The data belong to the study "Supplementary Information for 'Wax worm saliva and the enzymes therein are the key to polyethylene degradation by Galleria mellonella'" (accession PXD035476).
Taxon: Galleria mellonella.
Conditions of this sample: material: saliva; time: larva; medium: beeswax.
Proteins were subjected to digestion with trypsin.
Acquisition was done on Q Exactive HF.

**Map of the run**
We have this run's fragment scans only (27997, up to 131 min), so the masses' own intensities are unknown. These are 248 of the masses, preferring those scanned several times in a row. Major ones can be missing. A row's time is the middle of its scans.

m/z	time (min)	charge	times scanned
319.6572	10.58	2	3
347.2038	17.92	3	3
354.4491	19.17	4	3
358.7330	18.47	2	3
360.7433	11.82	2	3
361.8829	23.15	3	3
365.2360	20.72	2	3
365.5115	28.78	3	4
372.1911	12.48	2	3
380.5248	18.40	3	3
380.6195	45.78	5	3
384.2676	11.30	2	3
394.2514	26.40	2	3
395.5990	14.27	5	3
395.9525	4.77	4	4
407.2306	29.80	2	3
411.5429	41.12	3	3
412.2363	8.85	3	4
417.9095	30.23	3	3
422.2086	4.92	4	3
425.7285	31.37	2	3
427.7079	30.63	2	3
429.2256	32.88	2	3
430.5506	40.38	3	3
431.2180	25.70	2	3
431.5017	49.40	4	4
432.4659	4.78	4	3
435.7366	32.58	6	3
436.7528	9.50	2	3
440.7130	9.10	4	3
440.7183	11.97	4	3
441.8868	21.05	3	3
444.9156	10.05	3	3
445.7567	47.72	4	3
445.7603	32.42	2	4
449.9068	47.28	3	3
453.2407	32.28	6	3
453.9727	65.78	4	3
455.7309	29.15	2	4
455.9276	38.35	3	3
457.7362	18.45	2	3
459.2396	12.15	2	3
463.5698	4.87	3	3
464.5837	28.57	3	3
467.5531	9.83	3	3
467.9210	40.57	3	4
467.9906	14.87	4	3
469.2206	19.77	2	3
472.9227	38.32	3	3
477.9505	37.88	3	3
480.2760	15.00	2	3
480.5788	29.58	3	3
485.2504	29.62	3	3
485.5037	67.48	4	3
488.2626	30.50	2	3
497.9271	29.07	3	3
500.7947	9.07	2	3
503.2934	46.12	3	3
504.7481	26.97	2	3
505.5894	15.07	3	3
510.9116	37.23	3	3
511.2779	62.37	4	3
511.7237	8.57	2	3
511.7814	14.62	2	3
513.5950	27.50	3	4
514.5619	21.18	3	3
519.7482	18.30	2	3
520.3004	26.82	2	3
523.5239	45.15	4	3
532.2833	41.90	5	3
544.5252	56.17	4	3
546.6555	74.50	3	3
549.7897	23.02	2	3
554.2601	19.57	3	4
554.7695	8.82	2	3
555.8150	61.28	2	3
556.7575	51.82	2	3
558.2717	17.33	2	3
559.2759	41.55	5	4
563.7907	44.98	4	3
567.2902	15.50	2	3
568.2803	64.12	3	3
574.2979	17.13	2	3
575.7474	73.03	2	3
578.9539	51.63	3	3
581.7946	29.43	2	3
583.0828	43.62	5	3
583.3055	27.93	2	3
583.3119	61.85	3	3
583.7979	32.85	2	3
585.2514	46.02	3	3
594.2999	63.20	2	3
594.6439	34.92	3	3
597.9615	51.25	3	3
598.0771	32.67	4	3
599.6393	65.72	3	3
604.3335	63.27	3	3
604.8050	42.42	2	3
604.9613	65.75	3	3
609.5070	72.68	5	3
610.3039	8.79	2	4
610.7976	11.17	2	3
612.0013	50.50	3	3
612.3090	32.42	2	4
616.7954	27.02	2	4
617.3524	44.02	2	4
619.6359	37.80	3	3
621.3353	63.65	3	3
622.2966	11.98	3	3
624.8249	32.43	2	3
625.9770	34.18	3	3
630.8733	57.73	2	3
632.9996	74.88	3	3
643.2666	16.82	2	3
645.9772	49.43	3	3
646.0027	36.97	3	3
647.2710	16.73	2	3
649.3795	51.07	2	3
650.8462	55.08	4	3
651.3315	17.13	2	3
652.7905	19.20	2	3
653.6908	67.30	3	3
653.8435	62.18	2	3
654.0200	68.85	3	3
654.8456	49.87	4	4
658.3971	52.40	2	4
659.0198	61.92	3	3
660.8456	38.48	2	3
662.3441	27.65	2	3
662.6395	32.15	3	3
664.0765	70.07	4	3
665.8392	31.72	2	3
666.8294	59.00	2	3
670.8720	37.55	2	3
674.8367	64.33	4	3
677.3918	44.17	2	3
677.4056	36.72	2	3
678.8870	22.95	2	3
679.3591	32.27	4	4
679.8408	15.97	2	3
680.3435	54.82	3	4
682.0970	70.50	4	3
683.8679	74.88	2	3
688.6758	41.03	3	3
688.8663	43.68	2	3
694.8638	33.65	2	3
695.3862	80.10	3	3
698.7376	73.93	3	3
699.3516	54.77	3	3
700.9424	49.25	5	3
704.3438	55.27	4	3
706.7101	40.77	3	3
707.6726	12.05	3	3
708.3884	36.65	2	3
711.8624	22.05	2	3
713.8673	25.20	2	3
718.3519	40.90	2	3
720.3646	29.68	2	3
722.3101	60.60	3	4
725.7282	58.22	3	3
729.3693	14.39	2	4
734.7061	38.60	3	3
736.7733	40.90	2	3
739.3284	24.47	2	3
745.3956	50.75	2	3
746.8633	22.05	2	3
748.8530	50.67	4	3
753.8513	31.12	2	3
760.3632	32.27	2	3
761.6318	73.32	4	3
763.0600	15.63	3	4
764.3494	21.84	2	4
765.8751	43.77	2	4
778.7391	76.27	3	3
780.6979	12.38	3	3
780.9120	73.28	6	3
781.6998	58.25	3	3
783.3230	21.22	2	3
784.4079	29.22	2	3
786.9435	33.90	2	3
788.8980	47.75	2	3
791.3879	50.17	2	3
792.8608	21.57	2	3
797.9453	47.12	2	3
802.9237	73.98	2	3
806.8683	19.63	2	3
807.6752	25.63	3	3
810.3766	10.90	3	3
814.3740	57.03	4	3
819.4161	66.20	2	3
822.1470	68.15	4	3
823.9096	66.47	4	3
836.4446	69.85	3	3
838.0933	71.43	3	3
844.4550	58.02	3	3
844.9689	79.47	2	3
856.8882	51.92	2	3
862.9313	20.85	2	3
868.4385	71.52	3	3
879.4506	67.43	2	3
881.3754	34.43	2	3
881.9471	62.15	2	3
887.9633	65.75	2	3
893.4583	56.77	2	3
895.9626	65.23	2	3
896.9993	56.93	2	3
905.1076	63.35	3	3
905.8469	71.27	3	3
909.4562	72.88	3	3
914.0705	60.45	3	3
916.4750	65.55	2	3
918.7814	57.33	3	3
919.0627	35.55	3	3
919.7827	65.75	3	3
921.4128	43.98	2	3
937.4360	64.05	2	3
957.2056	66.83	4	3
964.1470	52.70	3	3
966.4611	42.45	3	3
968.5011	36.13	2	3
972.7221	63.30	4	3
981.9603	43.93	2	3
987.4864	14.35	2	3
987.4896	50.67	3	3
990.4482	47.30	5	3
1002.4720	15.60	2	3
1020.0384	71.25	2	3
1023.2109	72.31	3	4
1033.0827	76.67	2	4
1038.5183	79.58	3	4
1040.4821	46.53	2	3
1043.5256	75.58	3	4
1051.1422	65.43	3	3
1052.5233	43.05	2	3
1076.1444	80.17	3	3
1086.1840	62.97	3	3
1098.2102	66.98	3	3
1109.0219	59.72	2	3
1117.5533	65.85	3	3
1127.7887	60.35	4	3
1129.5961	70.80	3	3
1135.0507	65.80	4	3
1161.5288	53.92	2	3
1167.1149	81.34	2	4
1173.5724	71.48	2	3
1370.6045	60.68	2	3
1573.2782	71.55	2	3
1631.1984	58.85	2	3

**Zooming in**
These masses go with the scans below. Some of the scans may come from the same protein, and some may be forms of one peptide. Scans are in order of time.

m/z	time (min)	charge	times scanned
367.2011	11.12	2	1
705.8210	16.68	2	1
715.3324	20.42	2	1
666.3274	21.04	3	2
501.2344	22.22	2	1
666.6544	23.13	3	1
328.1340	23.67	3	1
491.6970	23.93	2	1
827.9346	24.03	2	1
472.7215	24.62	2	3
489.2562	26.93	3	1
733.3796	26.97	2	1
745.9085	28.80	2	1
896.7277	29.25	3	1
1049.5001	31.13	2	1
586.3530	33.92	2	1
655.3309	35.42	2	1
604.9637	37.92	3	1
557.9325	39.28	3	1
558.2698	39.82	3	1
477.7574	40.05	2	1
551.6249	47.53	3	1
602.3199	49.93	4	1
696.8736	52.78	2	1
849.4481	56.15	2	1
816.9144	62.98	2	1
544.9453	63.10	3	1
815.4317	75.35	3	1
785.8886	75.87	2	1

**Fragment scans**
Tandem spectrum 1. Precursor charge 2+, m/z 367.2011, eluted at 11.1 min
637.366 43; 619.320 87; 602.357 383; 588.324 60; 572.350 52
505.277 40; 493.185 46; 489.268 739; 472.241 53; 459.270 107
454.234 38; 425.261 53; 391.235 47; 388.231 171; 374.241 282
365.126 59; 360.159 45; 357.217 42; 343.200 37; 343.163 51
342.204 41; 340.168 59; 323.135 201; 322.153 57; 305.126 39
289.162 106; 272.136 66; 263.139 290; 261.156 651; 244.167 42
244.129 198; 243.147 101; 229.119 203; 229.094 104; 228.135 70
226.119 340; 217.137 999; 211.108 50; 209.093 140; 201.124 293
Ions assigned: none
First choice: unidentified

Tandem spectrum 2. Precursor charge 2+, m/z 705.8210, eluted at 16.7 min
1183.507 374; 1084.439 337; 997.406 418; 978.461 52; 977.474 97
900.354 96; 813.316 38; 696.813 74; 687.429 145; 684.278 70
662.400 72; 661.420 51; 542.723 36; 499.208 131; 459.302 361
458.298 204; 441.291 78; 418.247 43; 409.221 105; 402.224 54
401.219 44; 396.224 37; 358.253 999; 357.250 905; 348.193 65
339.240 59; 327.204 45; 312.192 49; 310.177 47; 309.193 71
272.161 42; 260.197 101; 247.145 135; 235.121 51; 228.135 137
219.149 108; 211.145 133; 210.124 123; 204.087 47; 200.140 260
Ions assigned:
ion	m/z
a(2)	200.140
b(2)-H2O	210.124
b(2)	228.135
b(3)-H2O	309.193
b(3)-NH3	310.177
b(3)	327.204
b(4)-H2O	396.224
y(3)	409.221
y(8)++	499.208
y(9)++	542.723
y(5)	684.278
prec-H2O++	696.813
y(6)	813.316
y(7)	900.354
y(8)	997.406
y(9)	1084.439
y(10)	1183.507
First choice: QVVSPSEC[+57.0215]DYAR [very strong, 99%]
From: Transferrin-like (LOC113510177, A0A6J1W917)

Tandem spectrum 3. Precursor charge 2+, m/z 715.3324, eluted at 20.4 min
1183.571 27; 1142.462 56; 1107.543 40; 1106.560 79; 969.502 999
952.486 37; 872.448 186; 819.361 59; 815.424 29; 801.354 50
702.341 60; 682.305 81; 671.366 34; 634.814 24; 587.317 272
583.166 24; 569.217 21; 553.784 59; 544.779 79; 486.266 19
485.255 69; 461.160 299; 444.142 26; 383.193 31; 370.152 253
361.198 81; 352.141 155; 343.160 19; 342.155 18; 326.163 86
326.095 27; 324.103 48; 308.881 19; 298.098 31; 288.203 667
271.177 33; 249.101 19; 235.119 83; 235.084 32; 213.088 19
Ions assigned:
ion	m/z
PD internal	213.088
HP internal	235.119
y(2)-NH3	271.177
y(2)	288.203
C[+57.0215]H internal	298.098
b(2)	324.103
y(6)-NH3++	343.160
PGLD internal	383.193
b(3)	461.160
y(9)++	485.255
y(10)-H2O++	544.779
y(10)++	553.784
y(5)	587.317
y(6)	702.341
y(7)	815.424
y(8)	872.448
y(9)	969.502
y(10)	1106.560
b(10)	1142.462
First choice: YC[+57.0215]HPGLDSPDLR [very strong, 99%]
From: Transferrin-like (LOC113510177, A0A6J1W917)

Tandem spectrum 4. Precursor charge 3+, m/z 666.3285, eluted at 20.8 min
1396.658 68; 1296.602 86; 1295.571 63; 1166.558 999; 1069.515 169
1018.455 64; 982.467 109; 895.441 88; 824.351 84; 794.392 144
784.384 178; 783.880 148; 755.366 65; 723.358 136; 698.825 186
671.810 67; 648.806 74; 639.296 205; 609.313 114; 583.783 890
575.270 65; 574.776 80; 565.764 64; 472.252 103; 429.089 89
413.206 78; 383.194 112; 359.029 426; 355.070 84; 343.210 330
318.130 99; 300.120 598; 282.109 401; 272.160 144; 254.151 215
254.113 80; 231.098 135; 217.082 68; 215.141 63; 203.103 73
Ions assigned:
ion	m/z
TT internal	203.103
TI internal	215.141
b(2)	217.082
TE internal	231.098
TIG-H2O internal	254.151
TIG internal	272.160
b(3)-H2O	300.120
b(3)	318.130
y(3)	343.210
b(4)-H2O	413.206
y(4)	472.252
y(11)-H2O++	574.776
y(11)-NH3++	575.270
y(11)++	583.783
y(5)	609.313
y(12)-H2O++	639.296
y(13)++	698.825
y(6)	723.358
y(14)++	755.366
y(15)++	783.880
y(15)++ M+1	784.384
y(7)	794.392
y(8)	895.441
y(9)	982.467
y(11)	1166.558
y(13)	1396.658
First choice: DTTIGITEPSSTANHEPAR [very strong, 99%]
From: Transferrin-like (LOC113510177, A0A6J1W917)

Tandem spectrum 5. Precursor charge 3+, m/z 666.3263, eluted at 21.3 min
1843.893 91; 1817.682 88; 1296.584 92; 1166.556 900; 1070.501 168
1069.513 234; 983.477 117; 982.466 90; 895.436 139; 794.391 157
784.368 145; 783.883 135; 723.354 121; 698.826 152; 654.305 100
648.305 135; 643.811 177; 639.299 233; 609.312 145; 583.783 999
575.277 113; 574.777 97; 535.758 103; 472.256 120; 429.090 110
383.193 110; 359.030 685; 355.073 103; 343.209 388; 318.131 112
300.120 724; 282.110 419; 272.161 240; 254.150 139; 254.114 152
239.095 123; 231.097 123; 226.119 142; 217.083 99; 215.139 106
Same precursor as scan 4. The peaks in common include scan 4's y(6), y(7), y(8), y(9), y(11), y(11)++, y(13)++ and y(15)++.
Ions assigned:
ion	m/z
TI internal	215.139
b(2)	217.083
TE internal	231.097
TIG-H2O internal	254.150
TIG internal	272.161
b(3)-H2O	300.120
b(3)	318.131
y(3)	343.209
y(4)	472.256
y(11)-H2O++	574.777
y(11)-NH3++	575.277
y(11)++	583.783
y(5)	609.312
y(12)-H2O++	639.299
y(12)++	648.305
y(13)++	698.826
y(6)	723.354
y(15)++	783.883
y(7)	794.391
y(8)	895.436
y(9)	982.466
y(10)	1069.513
y(11)	1166.556
First choice: DTTIGITEPSSTANHEPAR [very strong, 99%]
From: Transferrin-like (LOC113510177, A0A6J1W917)

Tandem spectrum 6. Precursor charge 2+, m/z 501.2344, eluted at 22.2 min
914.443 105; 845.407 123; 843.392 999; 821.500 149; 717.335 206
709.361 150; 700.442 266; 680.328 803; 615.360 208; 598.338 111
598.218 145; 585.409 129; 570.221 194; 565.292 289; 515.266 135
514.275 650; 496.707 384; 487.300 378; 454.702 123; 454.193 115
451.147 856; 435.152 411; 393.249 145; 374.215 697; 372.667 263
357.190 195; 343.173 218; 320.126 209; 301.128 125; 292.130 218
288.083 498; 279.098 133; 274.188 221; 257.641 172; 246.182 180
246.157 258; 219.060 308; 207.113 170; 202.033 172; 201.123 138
Ions assigned:
ion	m/z
y(2)	246.182
y(3)	393.249
DD[+57.0215]F internal	435.152
YDD[+57.0215] internal	451.147
y(4)	565.292
YDD[+57.0215]F internal	598.218
y(5)	680.328
y(6)	843.392
y(7)	914.443
First choice: SAYDD[+57.0215]FVK [moderate, 70%]; SAYD[+57.0215]DFVK [very weak, 5%]
Positional isomers that this scan does not fully resolve.
From: Apolipophorin-3 (P80703), if the peptide is right

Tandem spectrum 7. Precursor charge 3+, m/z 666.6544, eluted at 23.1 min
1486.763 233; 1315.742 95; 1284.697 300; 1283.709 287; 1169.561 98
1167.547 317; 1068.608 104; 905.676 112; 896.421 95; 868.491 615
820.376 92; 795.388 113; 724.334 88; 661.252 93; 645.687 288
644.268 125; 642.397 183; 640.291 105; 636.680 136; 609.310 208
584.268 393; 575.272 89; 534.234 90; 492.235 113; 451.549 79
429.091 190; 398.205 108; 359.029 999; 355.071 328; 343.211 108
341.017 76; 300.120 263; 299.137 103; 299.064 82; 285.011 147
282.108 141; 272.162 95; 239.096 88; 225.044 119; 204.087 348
Against scan 4, the neutral mass is about 0.98 Da heavier. Recurring here: scan 4's y(3) and y(5). Moved by the same mass, divided by the ion's charge: scan 4's y(6) to 724.334, y(7) to 795.388, y(8) to 896.421, y(11) to 1167.547, y(11)++ to 584.268.
Ions assigned:
ion	m/z
TIG internal	272.162
b(3)-H2O	300.120
y(3)	343.211
y(9)++	492.235
y(11)-H2O++	575.272
y(11)++	584.268
y(5)	609.310
y(12)-NH3++	640.291
y(6)	724.334
y(7)	795.388
y(8)	896.421
y(11)	1167.547
First choice: DTTIGITEPSSTAN[+0.9840]HEPAR [strong, 90%]
From: Transferrin-like (LOC113510177, A0A6J1W917)

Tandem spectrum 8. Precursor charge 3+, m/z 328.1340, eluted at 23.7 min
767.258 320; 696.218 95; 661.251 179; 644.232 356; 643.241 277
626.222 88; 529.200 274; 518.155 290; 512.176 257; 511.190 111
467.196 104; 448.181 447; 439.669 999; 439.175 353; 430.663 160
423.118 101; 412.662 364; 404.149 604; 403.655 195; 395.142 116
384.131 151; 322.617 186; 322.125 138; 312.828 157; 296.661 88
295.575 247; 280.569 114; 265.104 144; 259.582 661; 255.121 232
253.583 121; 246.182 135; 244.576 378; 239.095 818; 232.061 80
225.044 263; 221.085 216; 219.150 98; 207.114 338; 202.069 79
Ions assigned:
ion	m/z
y(2)	246.182
prec-H2O+++	322.125
y(5)-NH3++	322.617
y(6)-H2O++	403.655
y(6)-NH3++	404.149
y(6)++	412.662
y(7)-H2O++	439.175
y(7)-NH3++	439.669
y(7)++	448.181
y(5)-H2O	643.241
y(5)-NH3	644.232
y(5)	661.251
First choice: SAYDDFVK + a calcium ion in place of two protons (+37.947 Da) (site open) [strong, 90%]
From: Apolipophorin-3 (P80703)

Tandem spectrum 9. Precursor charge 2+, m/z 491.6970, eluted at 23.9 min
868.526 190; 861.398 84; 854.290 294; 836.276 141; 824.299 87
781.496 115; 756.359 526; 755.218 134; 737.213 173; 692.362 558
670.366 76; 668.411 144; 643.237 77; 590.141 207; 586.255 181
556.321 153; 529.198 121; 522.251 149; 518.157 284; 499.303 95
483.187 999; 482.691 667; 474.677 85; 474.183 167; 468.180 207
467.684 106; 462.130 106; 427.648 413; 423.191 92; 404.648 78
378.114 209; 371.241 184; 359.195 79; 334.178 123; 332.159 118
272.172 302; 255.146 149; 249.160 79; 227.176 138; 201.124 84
Ions assigned:
ion	m/z
prec-H2O++	482.691
prec-NH3++	483.187
y(4)-NH3	529.198
b(5)	590.141
y(5)-H2O	643.237
b(6)	737.213
y(6)	824.299
b(7)	836.276
First choice: SAYDDFVK plus a calcium ion in place of two protons (+37.947 Da), site not determined [weak, 45%]
From: Apolipophorin-3 (P80703), if the peptide is right

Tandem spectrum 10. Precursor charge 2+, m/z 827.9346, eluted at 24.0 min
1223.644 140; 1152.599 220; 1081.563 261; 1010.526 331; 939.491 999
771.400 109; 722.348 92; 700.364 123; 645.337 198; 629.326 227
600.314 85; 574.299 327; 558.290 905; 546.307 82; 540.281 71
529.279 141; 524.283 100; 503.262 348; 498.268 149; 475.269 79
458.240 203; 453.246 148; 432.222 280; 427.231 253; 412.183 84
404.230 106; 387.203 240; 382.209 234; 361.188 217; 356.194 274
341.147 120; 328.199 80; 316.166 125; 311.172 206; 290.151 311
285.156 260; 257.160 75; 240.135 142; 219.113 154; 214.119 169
Ions assigned:
ion	m/z
AAA internal	214.119
b(2)	219.113
AAP internal	240.135
AAAA internal	285.156
b(3)	290.151
AAAP internal	311.172
PAGD internal	341.147
b(4)	361.188
PAAAA internal	382.209
a(5)	404.230
PAGDA internal	412.183
b(5)	432.222
a(6)	475.269
b(6)	503.262
y(6)-H2O	540.281
a(7)	546.307
y(6)	558.290
b(7)	574.299
y(7)	629.326
b(8)	645.337
y(8)	700.364
y(9)	771.400
y(11)	939.491
y(12)	1010.526
y(13)	1081.563
y(14)	1152.599
y(15)	1223.644
First choice: FAAAAAAAAPAAAAPAGDAK [very strong, 99%]
From: 60S acidic ribosomal protein P0 (RpP0, A0A3G1T1B4)

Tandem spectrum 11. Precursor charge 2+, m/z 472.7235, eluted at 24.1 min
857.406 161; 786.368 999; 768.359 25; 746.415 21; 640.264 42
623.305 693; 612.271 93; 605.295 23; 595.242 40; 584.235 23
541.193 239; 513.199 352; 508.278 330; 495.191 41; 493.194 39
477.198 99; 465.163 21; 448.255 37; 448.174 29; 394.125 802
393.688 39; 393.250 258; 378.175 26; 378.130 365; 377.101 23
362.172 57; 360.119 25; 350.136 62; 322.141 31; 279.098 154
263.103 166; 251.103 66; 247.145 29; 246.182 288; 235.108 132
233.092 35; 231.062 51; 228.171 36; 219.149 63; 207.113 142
Against scan 8, this peptide measures about 37.95 Da lighter. Recurring here: scan 8's y(2). Shifted by that mass, divided by the ion's charge: that scan's y(5) to 623.305, y(6)++ to 393.688.
Ions assigned:
ion	m/z
AY-CO internal	207.113
FV-CO internal	219.149
y(2)-H2O	228.171
DD internal	231.062
AY internal	235.108
y(2)	246.182
FV internal	247.145
YD-CO internal	251.103
DF internal	263.103
YD internal	279.098
b(3)	322.141
AYD internal	350.136
DFV internal	362.172
DDF internal	378.130
y(3)	393.250
y(6)++	393.688
YDD internal	394.125
AYDD internal	465.163
DDFV internal	477.198
y(4)	508.278
YDDF internal	541.193
y(5)-H2O	605.295
y(5)	623.305
y(6)-H2O	768.359
y(6)	786.368
y(7)	857.406
First choice: SAYDDFVK [very strong, 99%]
From: Apolipophorin-3 (P80703)

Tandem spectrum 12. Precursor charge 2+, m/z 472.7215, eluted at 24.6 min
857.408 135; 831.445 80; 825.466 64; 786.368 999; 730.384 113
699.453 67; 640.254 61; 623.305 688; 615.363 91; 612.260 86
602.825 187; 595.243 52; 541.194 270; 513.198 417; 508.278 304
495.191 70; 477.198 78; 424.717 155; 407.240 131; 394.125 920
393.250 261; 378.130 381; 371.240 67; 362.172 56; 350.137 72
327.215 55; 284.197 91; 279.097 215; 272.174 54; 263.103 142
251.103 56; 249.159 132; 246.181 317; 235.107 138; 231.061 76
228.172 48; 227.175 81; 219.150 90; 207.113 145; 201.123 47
Same precursor as scan 11. The peaks in common include that scan's y(2), y(3), y(4), y(5), y(6) and y(7).
Ions assigned:
ion	m/z
y(2)-H2O	228.172
y(2)	246.181
AYD internal	350.137
DFV internal	362.172
DDF internal	378.130
y(3)	393.250
YDD internal	394.125
DDFV internal	477.198
y(4)	508.278
YDDF internal	541.194
y(5)	623.305
y(6)	786.368
y(7)	857.408
First choice: SAYDDFVK [very strong, 99%]
From: Apolipophorin-3 (P80703)

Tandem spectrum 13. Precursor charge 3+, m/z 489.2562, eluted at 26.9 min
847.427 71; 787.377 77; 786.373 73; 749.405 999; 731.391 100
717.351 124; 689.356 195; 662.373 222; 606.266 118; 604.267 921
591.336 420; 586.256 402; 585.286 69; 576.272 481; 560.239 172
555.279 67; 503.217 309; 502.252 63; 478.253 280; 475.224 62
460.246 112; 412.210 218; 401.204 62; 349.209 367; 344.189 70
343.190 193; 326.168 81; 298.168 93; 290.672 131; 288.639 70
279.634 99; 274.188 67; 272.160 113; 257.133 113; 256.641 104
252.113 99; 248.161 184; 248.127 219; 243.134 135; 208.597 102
Ions assigned:
ion	m/z
LE internal	243.134
y(2)	248.161
b(3)++	252.113
ISA internal	272.160
b(2)	343.190
y(3)	349.209
SALE internal	401.204
y(4)-H2O	460.246
a(3)	475.224
y(4)	478.253
b(3)	503.217
a(4)	576.272
b(4)-H2O	586.256
y(5)	591.336
b(4)	604.267
y(6)	662.373
a(5)	689.356
b(5)	717.351
y(7)-H2O	731.391
y(7)	749.405
b(6)-H2O	786.373
First choice: RWC[+57.0215]TISALETTK [very strong, 99%]
From: Transferrin-like (LOC113510177, A0A6J1W917)

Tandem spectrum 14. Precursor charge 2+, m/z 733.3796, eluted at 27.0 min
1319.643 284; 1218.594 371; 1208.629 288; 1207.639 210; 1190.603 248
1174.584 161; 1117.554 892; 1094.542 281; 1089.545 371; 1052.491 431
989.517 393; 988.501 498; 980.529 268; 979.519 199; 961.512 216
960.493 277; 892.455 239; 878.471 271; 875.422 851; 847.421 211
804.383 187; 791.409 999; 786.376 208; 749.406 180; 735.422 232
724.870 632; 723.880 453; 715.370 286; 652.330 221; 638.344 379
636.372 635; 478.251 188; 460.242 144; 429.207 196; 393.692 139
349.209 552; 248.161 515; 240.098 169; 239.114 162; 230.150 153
The same neutral mass as scan 13, in a different charge state and at about the same time. The peaks in common include that scan's y(2), y(3), y(4) and y(7).
Ions assigned:
ion	m/z
y(2)-H2O	230.150
y(2)	248.161
y(3)	349.209
b(6)-H2O++	393.692
b(7)-H2O++	429.207
y(4)-H2O	460.242
y(4)	478.251
prec-NH3++	724.870
y(7)	749.406
b(6)-H2O	786.376
b(6)	804.383
a(7)	847.421
b(7)	875.422
b(8)	988.501
b(9)	1117.554
a(10)	1190.603
b(10)	1218.594
b(11)	1319.643
First choice: RWC[+57.0215]TISALETTK [very strong, 99%]
From: Transferrin-like (LOC113510177, A0A6J1W917)

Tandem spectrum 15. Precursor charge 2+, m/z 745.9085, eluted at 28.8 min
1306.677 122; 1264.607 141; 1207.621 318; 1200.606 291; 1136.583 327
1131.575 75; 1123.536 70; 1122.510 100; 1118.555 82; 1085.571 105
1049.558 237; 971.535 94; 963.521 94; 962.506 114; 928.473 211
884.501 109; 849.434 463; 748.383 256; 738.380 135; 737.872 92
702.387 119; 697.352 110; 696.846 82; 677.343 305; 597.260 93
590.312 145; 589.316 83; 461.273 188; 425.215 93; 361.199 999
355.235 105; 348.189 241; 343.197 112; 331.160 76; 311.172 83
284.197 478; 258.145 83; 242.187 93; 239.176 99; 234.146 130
Ions assigned:
ion	m/z
y(2)	234.146
VAS internal	258.145
b(3)	284.197
y(3)-NH3	331.160
y(3)	348.189
b(4)	355.235
y(8)++	425.215
y(4)	461.273
y(5)	590.312
y(6)	677.343
y(7)	748.383
y(8)	849.434
y(9)	962.506
y(10)	1049.558
y(11)-H2O	1118.555
y(11)	1136.583
y(12)	1207.621
y(13)	1306.677
First choice: AIVASSLTASEINSK [very strong, 99%]
From: Transferrin-like (LOC113510177, A0A6J1W917)

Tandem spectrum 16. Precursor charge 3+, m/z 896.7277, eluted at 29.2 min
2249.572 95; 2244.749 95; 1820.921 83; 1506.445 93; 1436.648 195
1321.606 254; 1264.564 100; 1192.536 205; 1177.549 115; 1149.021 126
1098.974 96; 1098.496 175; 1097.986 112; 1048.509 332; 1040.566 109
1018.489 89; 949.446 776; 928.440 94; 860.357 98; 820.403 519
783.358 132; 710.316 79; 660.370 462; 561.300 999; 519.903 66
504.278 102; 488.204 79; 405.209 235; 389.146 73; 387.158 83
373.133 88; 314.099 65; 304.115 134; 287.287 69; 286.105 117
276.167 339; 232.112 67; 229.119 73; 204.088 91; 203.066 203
Ions assigned:
ion	m/z
b(2)	203.066
N[+0.9840]L internal	229.119
y(2)	276.167
b(3)-H2O	286.105
b(3)	304.115
b(4)-H2O	373.133
y(3)	405.209
y(4)	504.278
y(5)	561.300
y(6)	660.370
y(13)-NH3++	710.316
y(7)	820.403
y(8)	949.446
y(9)	1048.509
y(19)++	1098.496
y(20)++	1149.021
y(10)	1177.549
y(21)++	1192.536
y(11)	1264.564
y(12)	1321.606
y(13)	1436.648
First choice: SDTSTC[+57.0215]QN[+0.9840]LDKDGSEVEC[+57.0215]VGVETR picked at isotope +1 [weak, 40%]; SDTSTC[+57.0215]QNLDKDGSEVEC[+57.0215]VGVETR picked at isotope +2 [weak, 40%]; SDTSTC[+57.0215]Q[+0.9840]NLDKDGSEVEC[+57.0215]VGVETR picked at isotope +1 [very weak, 10%]
A deamidated peptide is hard to tell from a heavier isotope of the unmodified one.
From: Transferrin-like (LOC113510177, A0A6J1W917)

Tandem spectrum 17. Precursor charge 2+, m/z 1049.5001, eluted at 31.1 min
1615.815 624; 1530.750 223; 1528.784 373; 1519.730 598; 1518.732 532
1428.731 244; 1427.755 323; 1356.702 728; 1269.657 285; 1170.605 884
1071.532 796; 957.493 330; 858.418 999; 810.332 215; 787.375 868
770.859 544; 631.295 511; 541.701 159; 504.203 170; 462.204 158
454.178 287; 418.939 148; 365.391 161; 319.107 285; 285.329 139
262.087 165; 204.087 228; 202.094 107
Ions assigned:
ion	m/z
b(2)	262.087
b(3)	319.107
y(5)	631.295
y(7)	787.375
y(8)	858.418
y(9)	957.493
y(10)	1071.532
y(11)	1170.605
y(12)	1269.657
y(13)	1356.702
y(14)	1427.755
y(15)	1528.784
y(16)	1615.815
First choice: C[+57.0215]TGYSTASVVNVAGVNNNNR picked at isotope +1 [very strong, 99%]
From: Transferrin-like (LOC113510177, A0A6J1W917)

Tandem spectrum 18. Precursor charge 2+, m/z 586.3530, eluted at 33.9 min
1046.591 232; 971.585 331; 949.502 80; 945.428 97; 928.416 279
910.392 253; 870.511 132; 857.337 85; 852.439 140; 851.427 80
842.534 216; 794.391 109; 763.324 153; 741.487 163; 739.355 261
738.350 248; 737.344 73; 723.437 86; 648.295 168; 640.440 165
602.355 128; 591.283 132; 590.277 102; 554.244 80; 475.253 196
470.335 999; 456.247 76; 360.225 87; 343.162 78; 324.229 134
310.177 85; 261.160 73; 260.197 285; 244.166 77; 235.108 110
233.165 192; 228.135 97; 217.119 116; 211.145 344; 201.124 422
Ions assigned:
ion	m/z
b(2)	201.124
y(2)	260.197
IPL internal	324.229
y(4)	470.335
y(6)	640.440
y(7)	741.487
y(8)	842.534
y(9)	971.585
First choice: TVETTGIPLIK [very strong, 99%]
From: Uncharacterized protein LOC113521528 (LOC113521528, A0A6J1X1A5)

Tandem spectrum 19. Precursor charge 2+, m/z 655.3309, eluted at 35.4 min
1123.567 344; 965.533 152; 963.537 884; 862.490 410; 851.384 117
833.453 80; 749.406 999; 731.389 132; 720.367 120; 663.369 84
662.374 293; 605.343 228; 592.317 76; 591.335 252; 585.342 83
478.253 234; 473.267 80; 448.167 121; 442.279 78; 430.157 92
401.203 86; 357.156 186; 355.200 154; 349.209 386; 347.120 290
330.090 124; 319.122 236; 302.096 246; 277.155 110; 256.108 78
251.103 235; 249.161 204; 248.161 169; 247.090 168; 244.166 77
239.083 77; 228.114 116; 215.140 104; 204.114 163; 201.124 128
Relative to scan 14, this peptide measures about 156.10 Da lighter. Recurring here: scan 14's y(2), y(3), y(4) and y(7).
Ions assigned:
ion	m/z
IS internal	201.124
TI internal	215.140
y(2)	248.161
a(2)	319.122
b(2)	347.120
y(3)	349.209
SALE internal	401.203
b(3)-H2O	430.157
b(3)	448.167
y(9)-H2O++	473.267
y(4)	478.253
y(5)	591.335
y(6)	662.374
y(7)-H2O	731.389
y(7)	749.406
y(8)	862.490
y(9)	963.537
y(10)	1123.567
First choice: WC[+57.0215]TISALETTK [very strong, 99%]
From: Transferrin-like (LOC113510177, A0A6J1W917)

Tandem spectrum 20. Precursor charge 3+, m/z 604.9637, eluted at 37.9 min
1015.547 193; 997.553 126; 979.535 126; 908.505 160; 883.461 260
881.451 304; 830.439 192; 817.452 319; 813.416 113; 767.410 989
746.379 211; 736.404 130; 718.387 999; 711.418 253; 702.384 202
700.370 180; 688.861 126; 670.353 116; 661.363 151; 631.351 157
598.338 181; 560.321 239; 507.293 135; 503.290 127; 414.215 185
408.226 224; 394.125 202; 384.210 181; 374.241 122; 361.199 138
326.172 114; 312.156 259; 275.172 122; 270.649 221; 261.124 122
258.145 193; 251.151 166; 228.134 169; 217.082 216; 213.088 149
Ions assigned:
ion	m/z
y(2)-NH3	258.145
y(2)	275.172
y(3)	374.241
YDD internal	394.125
y(4)	503.290
FVK[+57.0215]Q internal	560.321
y(5)	631.351
y(11)++	688.861
y(6)	702.384
y(12)++	746.379
y(7)-NH3	813.416
y(7)	830.439
y(8)-H2O	997.553
y(8)	1015.547
First choice: SAYDDFVK[+57.0215]QAQEVQK [strong, 85%]
From: Apolipophorin-3 (P80703)

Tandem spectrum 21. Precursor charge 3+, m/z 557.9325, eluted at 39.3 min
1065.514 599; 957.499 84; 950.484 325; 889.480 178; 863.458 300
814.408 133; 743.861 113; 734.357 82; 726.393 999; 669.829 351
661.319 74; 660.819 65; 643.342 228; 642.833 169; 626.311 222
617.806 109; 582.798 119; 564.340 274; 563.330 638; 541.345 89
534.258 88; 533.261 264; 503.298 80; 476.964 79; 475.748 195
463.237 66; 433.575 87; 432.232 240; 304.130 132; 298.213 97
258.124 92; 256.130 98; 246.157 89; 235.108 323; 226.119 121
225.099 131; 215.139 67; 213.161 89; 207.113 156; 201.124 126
Ions assigned:
ion	m/z
FS-CO internal	207.113
SH internal	225.099
FS internal	235.108
y(2)	246.157
y(7)++	432.232
y(8)++	475.748
y(9)++	533.261
y(5)	563.330
y(10)++	582.798
y(11)-NH3++	617.806
y(11)++	626.311
y(12)-H2O++	660.819
y(12)-NH3++	661.319
y(12)++	669.829
y(6)	726.393
y(13)-H2O++	734.357
y(7)	863.458
y(8)	950.484
y(9)	1065.514
First choice: ADFSSVDSHYGFLAR [very strong, 99%]
From: Transferrin-like (LOC113510177, A0A6J1W917)

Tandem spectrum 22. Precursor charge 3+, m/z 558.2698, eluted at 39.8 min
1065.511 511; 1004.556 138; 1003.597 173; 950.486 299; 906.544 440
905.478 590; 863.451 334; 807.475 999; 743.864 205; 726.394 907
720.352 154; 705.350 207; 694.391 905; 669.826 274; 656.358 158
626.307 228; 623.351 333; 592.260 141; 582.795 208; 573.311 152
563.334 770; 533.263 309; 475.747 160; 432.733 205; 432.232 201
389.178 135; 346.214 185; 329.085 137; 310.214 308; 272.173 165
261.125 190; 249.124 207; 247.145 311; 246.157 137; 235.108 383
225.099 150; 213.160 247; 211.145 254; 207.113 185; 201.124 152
Ions assigned:
ion	m/z
y(2)	246.157
y(7)++	432.232
y(7)++ M+1	432.733
y(8)++	475.747
y(9)++	533.263
y(5)	563.334
y(10)++	582.795
y(11)++	626.307
y(12)++	669.826
y(6)	726.394
y(7)	863.451
y(8)	950.486
y(9)	1065.511
First choice: ADFSSVDSHYGFLAR picked at isotope +1 [strong, 90%]
From: Transferrin-like (LOC113510177, A0A6J1W917)

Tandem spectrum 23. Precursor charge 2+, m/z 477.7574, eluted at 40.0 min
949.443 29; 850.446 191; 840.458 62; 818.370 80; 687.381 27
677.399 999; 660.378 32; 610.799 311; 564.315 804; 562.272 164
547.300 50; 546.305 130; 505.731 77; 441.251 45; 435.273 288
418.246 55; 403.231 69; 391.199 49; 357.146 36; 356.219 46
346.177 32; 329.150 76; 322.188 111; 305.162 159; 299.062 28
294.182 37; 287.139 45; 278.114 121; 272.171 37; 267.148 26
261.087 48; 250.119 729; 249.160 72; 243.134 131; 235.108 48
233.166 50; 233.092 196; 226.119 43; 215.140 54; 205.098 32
Ions assigned:
ion	m/z
IE-CO internal	215.140
IE internal	243.134
a(2)	250.119
b(2)-NH3	261.087
b(2)	278.114
y(2)-NH3	305.162
y(2)	322.188
IEL internal	356.219
b(3)	391.199
y(3)-NH3	418.246
y(3)	435.273
y(4)-H2O	546.305
y(4)	564.315
y(5)-NH3	660.378
y(5)	677.399
y(6)	840.458
First choice: NYIELFR [very strong, 99%]
From: Transferrin-like (LOC113510177, A0A6J1W917)

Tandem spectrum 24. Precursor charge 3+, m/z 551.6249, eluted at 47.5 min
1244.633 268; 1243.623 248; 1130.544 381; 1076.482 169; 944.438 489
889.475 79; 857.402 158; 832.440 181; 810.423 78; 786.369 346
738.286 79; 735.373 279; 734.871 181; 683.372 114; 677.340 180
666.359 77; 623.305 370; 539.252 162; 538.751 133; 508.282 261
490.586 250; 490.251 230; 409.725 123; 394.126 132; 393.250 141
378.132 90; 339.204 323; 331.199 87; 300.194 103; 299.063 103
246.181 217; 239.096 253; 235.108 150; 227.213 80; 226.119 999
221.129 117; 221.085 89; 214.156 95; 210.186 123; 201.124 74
Against scan 11, this peptide measures about 708.42 Da heavier. Shared peaks include scan 11's y(2), y(3), y(4), y(5), y(6) and y(7).
Ions assigned:
ion	m/z
y(2)	246.181
PQI internal	339.204
DDF internal	378.132
y(3)	393.250
YDD internal	394.126
y(12)+++	490.251
y(12)+++ M+1	490.586
y(4)	508.282
y(5)	623.305
y(11)-H2O++	677.340
PQIK[+58.0055]SA internal	683.372
y(12)++	734.871
y(12)++ M+1	735.373
y(6)	786.369
y(7)	857.402
y(8)	944.438
y(9)	1130.544
y(10)	1243.623
y(10) M+1	1244.633
First choice: LAPQIK[+58.0055]SAYDDFVK [moderate, 75%]
From: Apolipophorin-3 (P80703), if the peptide is right

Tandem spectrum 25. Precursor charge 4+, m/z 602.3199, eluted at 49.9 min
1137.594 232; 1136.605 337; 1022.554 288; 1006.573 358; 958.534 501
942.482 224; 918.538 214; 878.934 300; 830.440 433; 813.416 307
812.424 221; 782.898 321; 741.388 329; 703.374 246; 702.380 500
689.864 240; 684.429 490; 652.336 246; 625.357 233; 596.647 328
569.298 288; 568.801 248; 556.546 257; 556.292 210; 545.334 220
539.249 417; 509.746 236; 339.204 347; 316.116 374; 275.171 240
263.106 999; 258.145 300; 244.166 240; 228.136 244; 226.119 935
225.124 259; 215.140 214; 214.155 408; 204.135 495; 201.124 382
Against scan 20, the neutral mass is about 593.38 Da heavier. Shared peaks include that scan's y(2), y(6) and y(7).
Ions assigned:
ion	m/z
y(2)-NH3	258.145
y(2)	275.171
PQI internal	339.204
y(19)++++	556.292
y(19)++++ M+1	556.546
y(6)	702.380
y(19)+++	741.388
y(7)-H2O	812.424
y(7)-NH3	813.416
y(7)	830.440
y(16)++	942.482
y(8)	958.534
First choice: LAPQIKSAYDDFVKQAQEVQK [strong, 90%]
From: Apolipophorin-3 (P80703)

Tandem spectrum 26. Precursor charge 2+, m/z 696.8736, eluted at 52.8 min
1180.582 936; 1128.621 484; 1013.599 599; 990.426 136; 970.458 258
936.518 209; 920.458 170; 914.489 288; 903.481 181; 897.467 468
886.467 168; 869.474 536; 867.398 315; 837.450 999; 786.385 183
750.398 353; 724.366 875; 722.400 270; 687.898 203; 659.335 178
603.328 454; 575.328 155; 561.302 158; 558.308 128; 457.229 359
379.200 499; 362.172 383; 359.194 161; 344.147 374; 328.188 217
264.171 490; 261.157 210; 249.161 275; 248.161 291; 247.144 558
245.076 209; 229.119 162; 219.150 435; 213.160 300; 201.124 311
Ions assigned:
ion	m/z
b(2)	213.160
b(3)	328.188
VDE internal	344.147
b(4)	457.229
y(5)	561.302
y(6)	724.366
y(7)	837.450
y(8)	936.518
y(10)	1180.582
First choice: LVDEVIYEVTGR [very strong, 99%]
From: Translationally-controlled tumor protein homolog (TCTP, A0A3G1T1E2)

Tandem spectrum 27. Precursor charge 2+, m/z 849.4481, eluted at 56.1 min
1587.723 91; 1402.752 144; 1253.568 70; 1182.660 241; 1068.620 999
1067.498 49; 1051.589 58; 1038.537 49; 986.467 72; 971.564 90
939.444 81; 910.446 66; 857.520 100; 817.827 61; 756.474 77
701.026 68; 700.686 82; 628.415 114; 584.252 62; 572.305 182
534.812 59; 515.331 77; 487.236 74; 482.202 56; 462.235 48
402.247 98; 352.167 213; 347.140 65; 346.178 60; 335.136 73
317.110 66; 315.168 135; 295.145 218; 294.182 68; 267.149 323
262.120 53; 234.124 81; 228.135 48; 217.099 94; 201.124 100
Ions assigned:
ion	m/z
IN internal	228.135
a(2)	267.149
b(2)	295.145
GYN internal	335.136
b(3)	352.167
y(3)	402.247
FGYN internal	482.202
y(4)	515.331
y(9)++	534.812
y(5)	628.415
y(6)	756.474
y(7)	857.520
y(8)	971.564
y(9)-NH3	1051.589
y(9)	1068.620
y(10)	1182.660
y(12)	1402.752
First choice: FFGYNPNTQLINLR picked at isotope +1 [very strong, 99%]
From: Transferrin-like (LOC113510177, A0A6J1W917)

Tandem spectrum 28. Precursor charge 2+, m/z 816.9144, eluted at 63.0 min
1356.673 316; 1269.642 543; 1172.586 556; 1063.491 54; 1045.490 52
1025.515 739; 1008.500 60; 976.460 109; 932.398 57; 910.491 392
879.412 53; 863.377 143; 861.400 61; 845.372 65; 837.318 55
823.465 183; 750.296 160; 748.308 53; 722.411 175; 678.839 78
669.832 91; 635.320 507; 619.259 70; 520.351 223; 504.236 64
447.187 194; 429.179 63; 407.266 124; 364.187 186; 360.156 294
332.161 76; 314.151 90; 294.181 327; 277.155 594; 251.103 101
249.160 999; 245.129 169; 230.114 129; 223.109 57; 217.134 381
Ions assigned:
ion	m/z
PF-CO internal	217.134
YS-CO internal	223.109
PF internal	245.129
a(2)	249.160
YS internal	251.103
b(2)	277.155
y(2)	294.181
SPF-H2O internal	314.151
SPF internal	332.161
PFD internal	360.156
b(3)	364.187
y(3)	407.266
SPFD internal	447.187
y(4)	520.351
y(11)++	635.320
y(12)-H2O++	669.832
y(12)++	678.839
y(6)	722.411
y(7)	823.465
y(8)	910.491
y(9)-NH3	1008.500
y(9)	1025.515
y(10)	1172.586
y(11)	1269.642
y(12)	1356.673
First choice: LYSPFDSTSDLLFK [very strong, 99%]
From: Transferrin-like (LOC113510177, A0A6J1W917)

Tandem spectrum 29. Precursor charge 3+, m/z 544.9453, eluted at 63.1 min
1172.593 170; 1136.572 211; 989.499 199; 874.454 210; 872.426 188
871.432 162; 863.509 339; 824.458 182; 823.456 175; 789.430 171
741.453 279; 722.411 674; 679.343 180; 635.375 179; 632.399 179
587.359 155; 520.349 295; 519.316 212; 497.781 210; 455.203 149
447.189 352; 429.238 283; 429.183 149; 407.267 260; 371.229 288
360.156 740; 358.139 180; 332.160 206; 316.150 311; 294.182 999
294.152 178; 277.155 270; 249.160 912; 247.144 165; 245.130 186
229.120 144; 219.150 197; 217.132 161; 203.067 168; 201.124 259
The same neutral mass as scan 28, in a different charge state and at about the same time. Recurring here: that scan's b(2), y(2), y(3), y(4), y(6), y(7) and y(10).
Ions assigned:
ion	m/z
a(2)	249.160
b(2)	277.155
y(2)	294.182
SDL internal	316.150
SPF internal	332.160
PFD internal	360.156
y(3)	407.267
SDLL internal	429.238
SPFD internal	447.189
y(4)	520.349
y(5)	635.375
y(6)	722.411
y(7)	823.456
y(7) M+1	824.458
y(10)	1172.593
First choice: LYSPFDSTSDLLFK [very strong, 99%]
From: Transferrin-like (LOC113510177, A0A6J1W917)

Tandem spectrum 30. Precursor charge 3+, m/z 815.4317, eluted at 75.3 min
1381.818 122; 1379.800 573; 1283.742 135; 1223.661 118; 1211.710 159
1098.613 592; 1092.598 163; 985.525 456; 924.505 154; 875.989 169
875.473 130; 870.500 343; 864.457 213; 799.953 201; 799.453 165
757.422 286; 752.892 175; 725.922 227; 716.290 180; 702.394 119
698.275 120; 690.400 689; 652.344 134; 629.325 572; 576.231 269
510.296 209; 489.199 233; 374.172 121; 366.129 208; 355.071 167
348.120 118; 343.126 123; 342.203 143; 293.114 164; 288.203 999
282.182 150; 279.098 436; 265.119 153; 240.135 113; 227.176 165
Ions assigned:
ion	m/z
IL internal	227.176
APA internal	240.135
YD internal	279.098
PAI internal	282.182
y(2)	288.203
ILD internal	342.203
YDS-H2O internal	348.120
YDS internal	366.129
b(3)	374.172
b(4)	489.199
PAILD internal	510.296
b(5)	576.231
y(5)	629.325
y(12)++	690.400
b(7)-H2O	716.290
y(13)++	725.922
y(6)	757.422
y(14)++	799.453
y(14)++ M+1	799.953
y(7)	870.500
y(8)	985.525
y(9)	1098.613
y(10)	1211.710
y(12)	1379.800
First choice: [-17.0265]-QVYDSGTIFAPAILDIKPEDLR [very strong, 99%]
From: 60S acidic ribosomal protein P0 (RpP0, A0A3G1T1B4)

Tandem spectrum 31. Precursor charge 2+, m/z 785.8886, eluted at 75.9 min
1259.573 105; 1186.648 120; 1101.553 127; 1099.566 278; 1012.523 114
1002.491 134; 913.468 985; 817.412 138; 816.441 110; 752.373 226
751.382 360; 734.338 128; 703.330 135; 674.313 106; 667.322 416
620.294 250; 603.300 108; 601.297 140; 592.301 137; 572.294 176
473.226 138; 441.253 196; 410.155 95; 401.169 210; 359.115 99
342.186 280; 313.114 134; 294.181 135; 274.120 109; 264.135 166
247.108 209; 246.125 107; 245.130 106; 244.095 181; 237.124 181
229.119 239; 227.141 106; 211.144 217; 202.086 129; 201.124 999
Ions assigned:
ion	m/z
a(2)	201.124
PI internal	211.144
b(2)	229.119
DGA internal	244.095
IM internal	245.130
y(2)	294.181
PIM internal	342.186
b(4)	401.169
MMF internal	410.155
y(3)	441.253
PIMM internal	473.226
y(4)	572.294
PIMMF internal	620.294
y(5)	703.330
y(7)	913.468
y(8)	1012.523
y(9)	1099.566
b(12)-H2O	1259.573
First choice: DIDGASVPIMMFFK [very strong, 99%]
From: Translationally-controlled tumor protein homolog (TCTP, A0A3G1T1E2)

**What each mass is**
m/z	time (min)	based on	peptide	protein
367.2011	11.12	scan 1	unknown	-
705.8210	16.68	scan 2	QVVSPSEC[+57.0215]DYAR	Transferrin-like (A0A6J1W917)
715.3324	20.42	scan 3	YC[+57.0215]HPGLDSPDLR	Transferrin-like (A0A6J1W917)
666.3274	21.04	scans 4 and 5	DTTIGITEPSSTANHEPAR	Transferrin-like (A0A6J1W917)
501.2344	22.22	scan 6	SAYDD[+57.0215]FVK (uncertain)	Apolipophorin-3 (P80703), if the peptide is right
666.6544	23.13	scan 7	DTTIGITEPSSTAN[+0.9840]HEPAR	Transferrin-like (A0A6J1W917)
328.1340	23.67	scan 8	SAYDDFVK and a calcium ion in place of two protons (+37.947 Da), position not fixed by the fragments	Apolipophorin-3 (P80703)
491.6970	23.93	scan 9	SAYDDFVK with a calcium ion in place of two protons (+37.947 Da); the site is not settled (only a guess)	Apolipophorin-3 (P80703), if the peptide is right
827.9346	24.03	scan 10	FAAAAAAAAPAAAAPAGDAK	RpP0
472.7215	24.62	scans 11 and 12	SAYDDFVK	Apolipophorin-3 (P80703)
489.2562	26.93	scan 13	RWC[+57.0215]TISALETTK	Transferrin-like (A0A6J1W917)
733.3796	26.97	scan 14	RWC[+57.0215]TISALETTK	Transferrin-like (A0A6J1W917)
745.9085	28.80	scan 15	AIVASSLTASEINSK	Transferrin-like (A0A6J1W917)
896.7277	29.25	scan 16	SDTSTC[+57.0215]QN[+0.9840]LDKDGSEVEC[+57.0215]VGVETR picked at isotope +1 (uncertain)	Transferrin-like (A0A6J1W917)
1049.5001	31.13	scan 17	C[+57.0215]TGYSTASVVNVAGVNNNNR picked at isotope +1	Transferrin-like (A0A6J1W917)
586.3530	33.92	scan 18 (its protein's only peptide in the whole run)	TVETTGIPLIK	Uncharacterized protein LOC113521528 (A0A6J1X1A5) (rests on one peptide)
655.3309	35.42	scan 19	WC[+57.0215]TISALETTK	Transferrin-like (A0A6J1W917)
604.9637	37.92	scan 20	SAYDDFVK[+57.0215]QAQEVQK	Apolipophorin-3 (P80703)
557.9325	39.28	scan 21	ADFSSVDSHYGFLAR	Transferrin-like (A0A6J1W917)
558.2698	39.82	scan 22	ADFSSVDSHYGFLAR picked at isotope +1	Transferrin-like (A0A6J1W917)
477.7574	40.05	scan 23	NYIELFR	Transferrin-like (A0A6J1W917)
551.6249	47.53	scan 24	LAPQIK[+58.0055]SAYDDFVK (uncertain)	Apolipophorin-3 (P80703), if the peptide is right
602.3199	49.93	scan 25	LAPQIKSAYDDFVKQAQEVQK	Apolipophorin-3 (P80703)
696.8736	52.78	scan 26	LVDEVIYEVTGR	TCTP
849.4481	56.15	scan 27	FFGYNPNTQLINLR picked at isotope +1	Transferrin-like (A0A6J1W917)
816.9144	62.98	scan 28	LYSPFDSTSDLLFK	Transferrin-like (A0A6J1W917)
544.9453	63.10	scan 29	LYSPFDSTSDLLFK	Transferrin-like (A0A6J1W917)
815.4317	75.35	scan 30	[-17.0265]-QVYDSGTIFAPAILDIKPEDLR	RpP0
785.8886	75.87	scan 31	DIDGASVPIMMFFK	TCTP

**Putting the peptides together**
- Scans 2, 3, 4, 5, 7, 13, 14, 15, 16, 17, 19, 21, 22, 23, 27, 28 and 29: 12 peptides of Transferrin-like (LOC113510177, A0A6J1W917). These scans cover residues 27-50, 123-134, 210-229, 299-313, 376-387, 424-438, 504-515 and 666-719 of its 758 residues.
- Scans 8, 11, 12, 20 and 25: 3 peptides of Apolipophorin-3 (P80703). These scans cover residues 157-177 of its 186 residues. Scans 6, 9 and 24 may belong here too.
- Scans 10 and 30: 2 peptides of 60S acidic ribosomal protein P0 (RpP0, A0A3G1T1B4). These scans cover residues 191-212 and 275-294 of its 317 residues.
- Scans 26 and 31: 2 peptides of Translationally-controlled tumor protein homolog (TCTP, A0A3G1T1E2). These scans cover residues 22-33 and 151-164 of its 172 residues.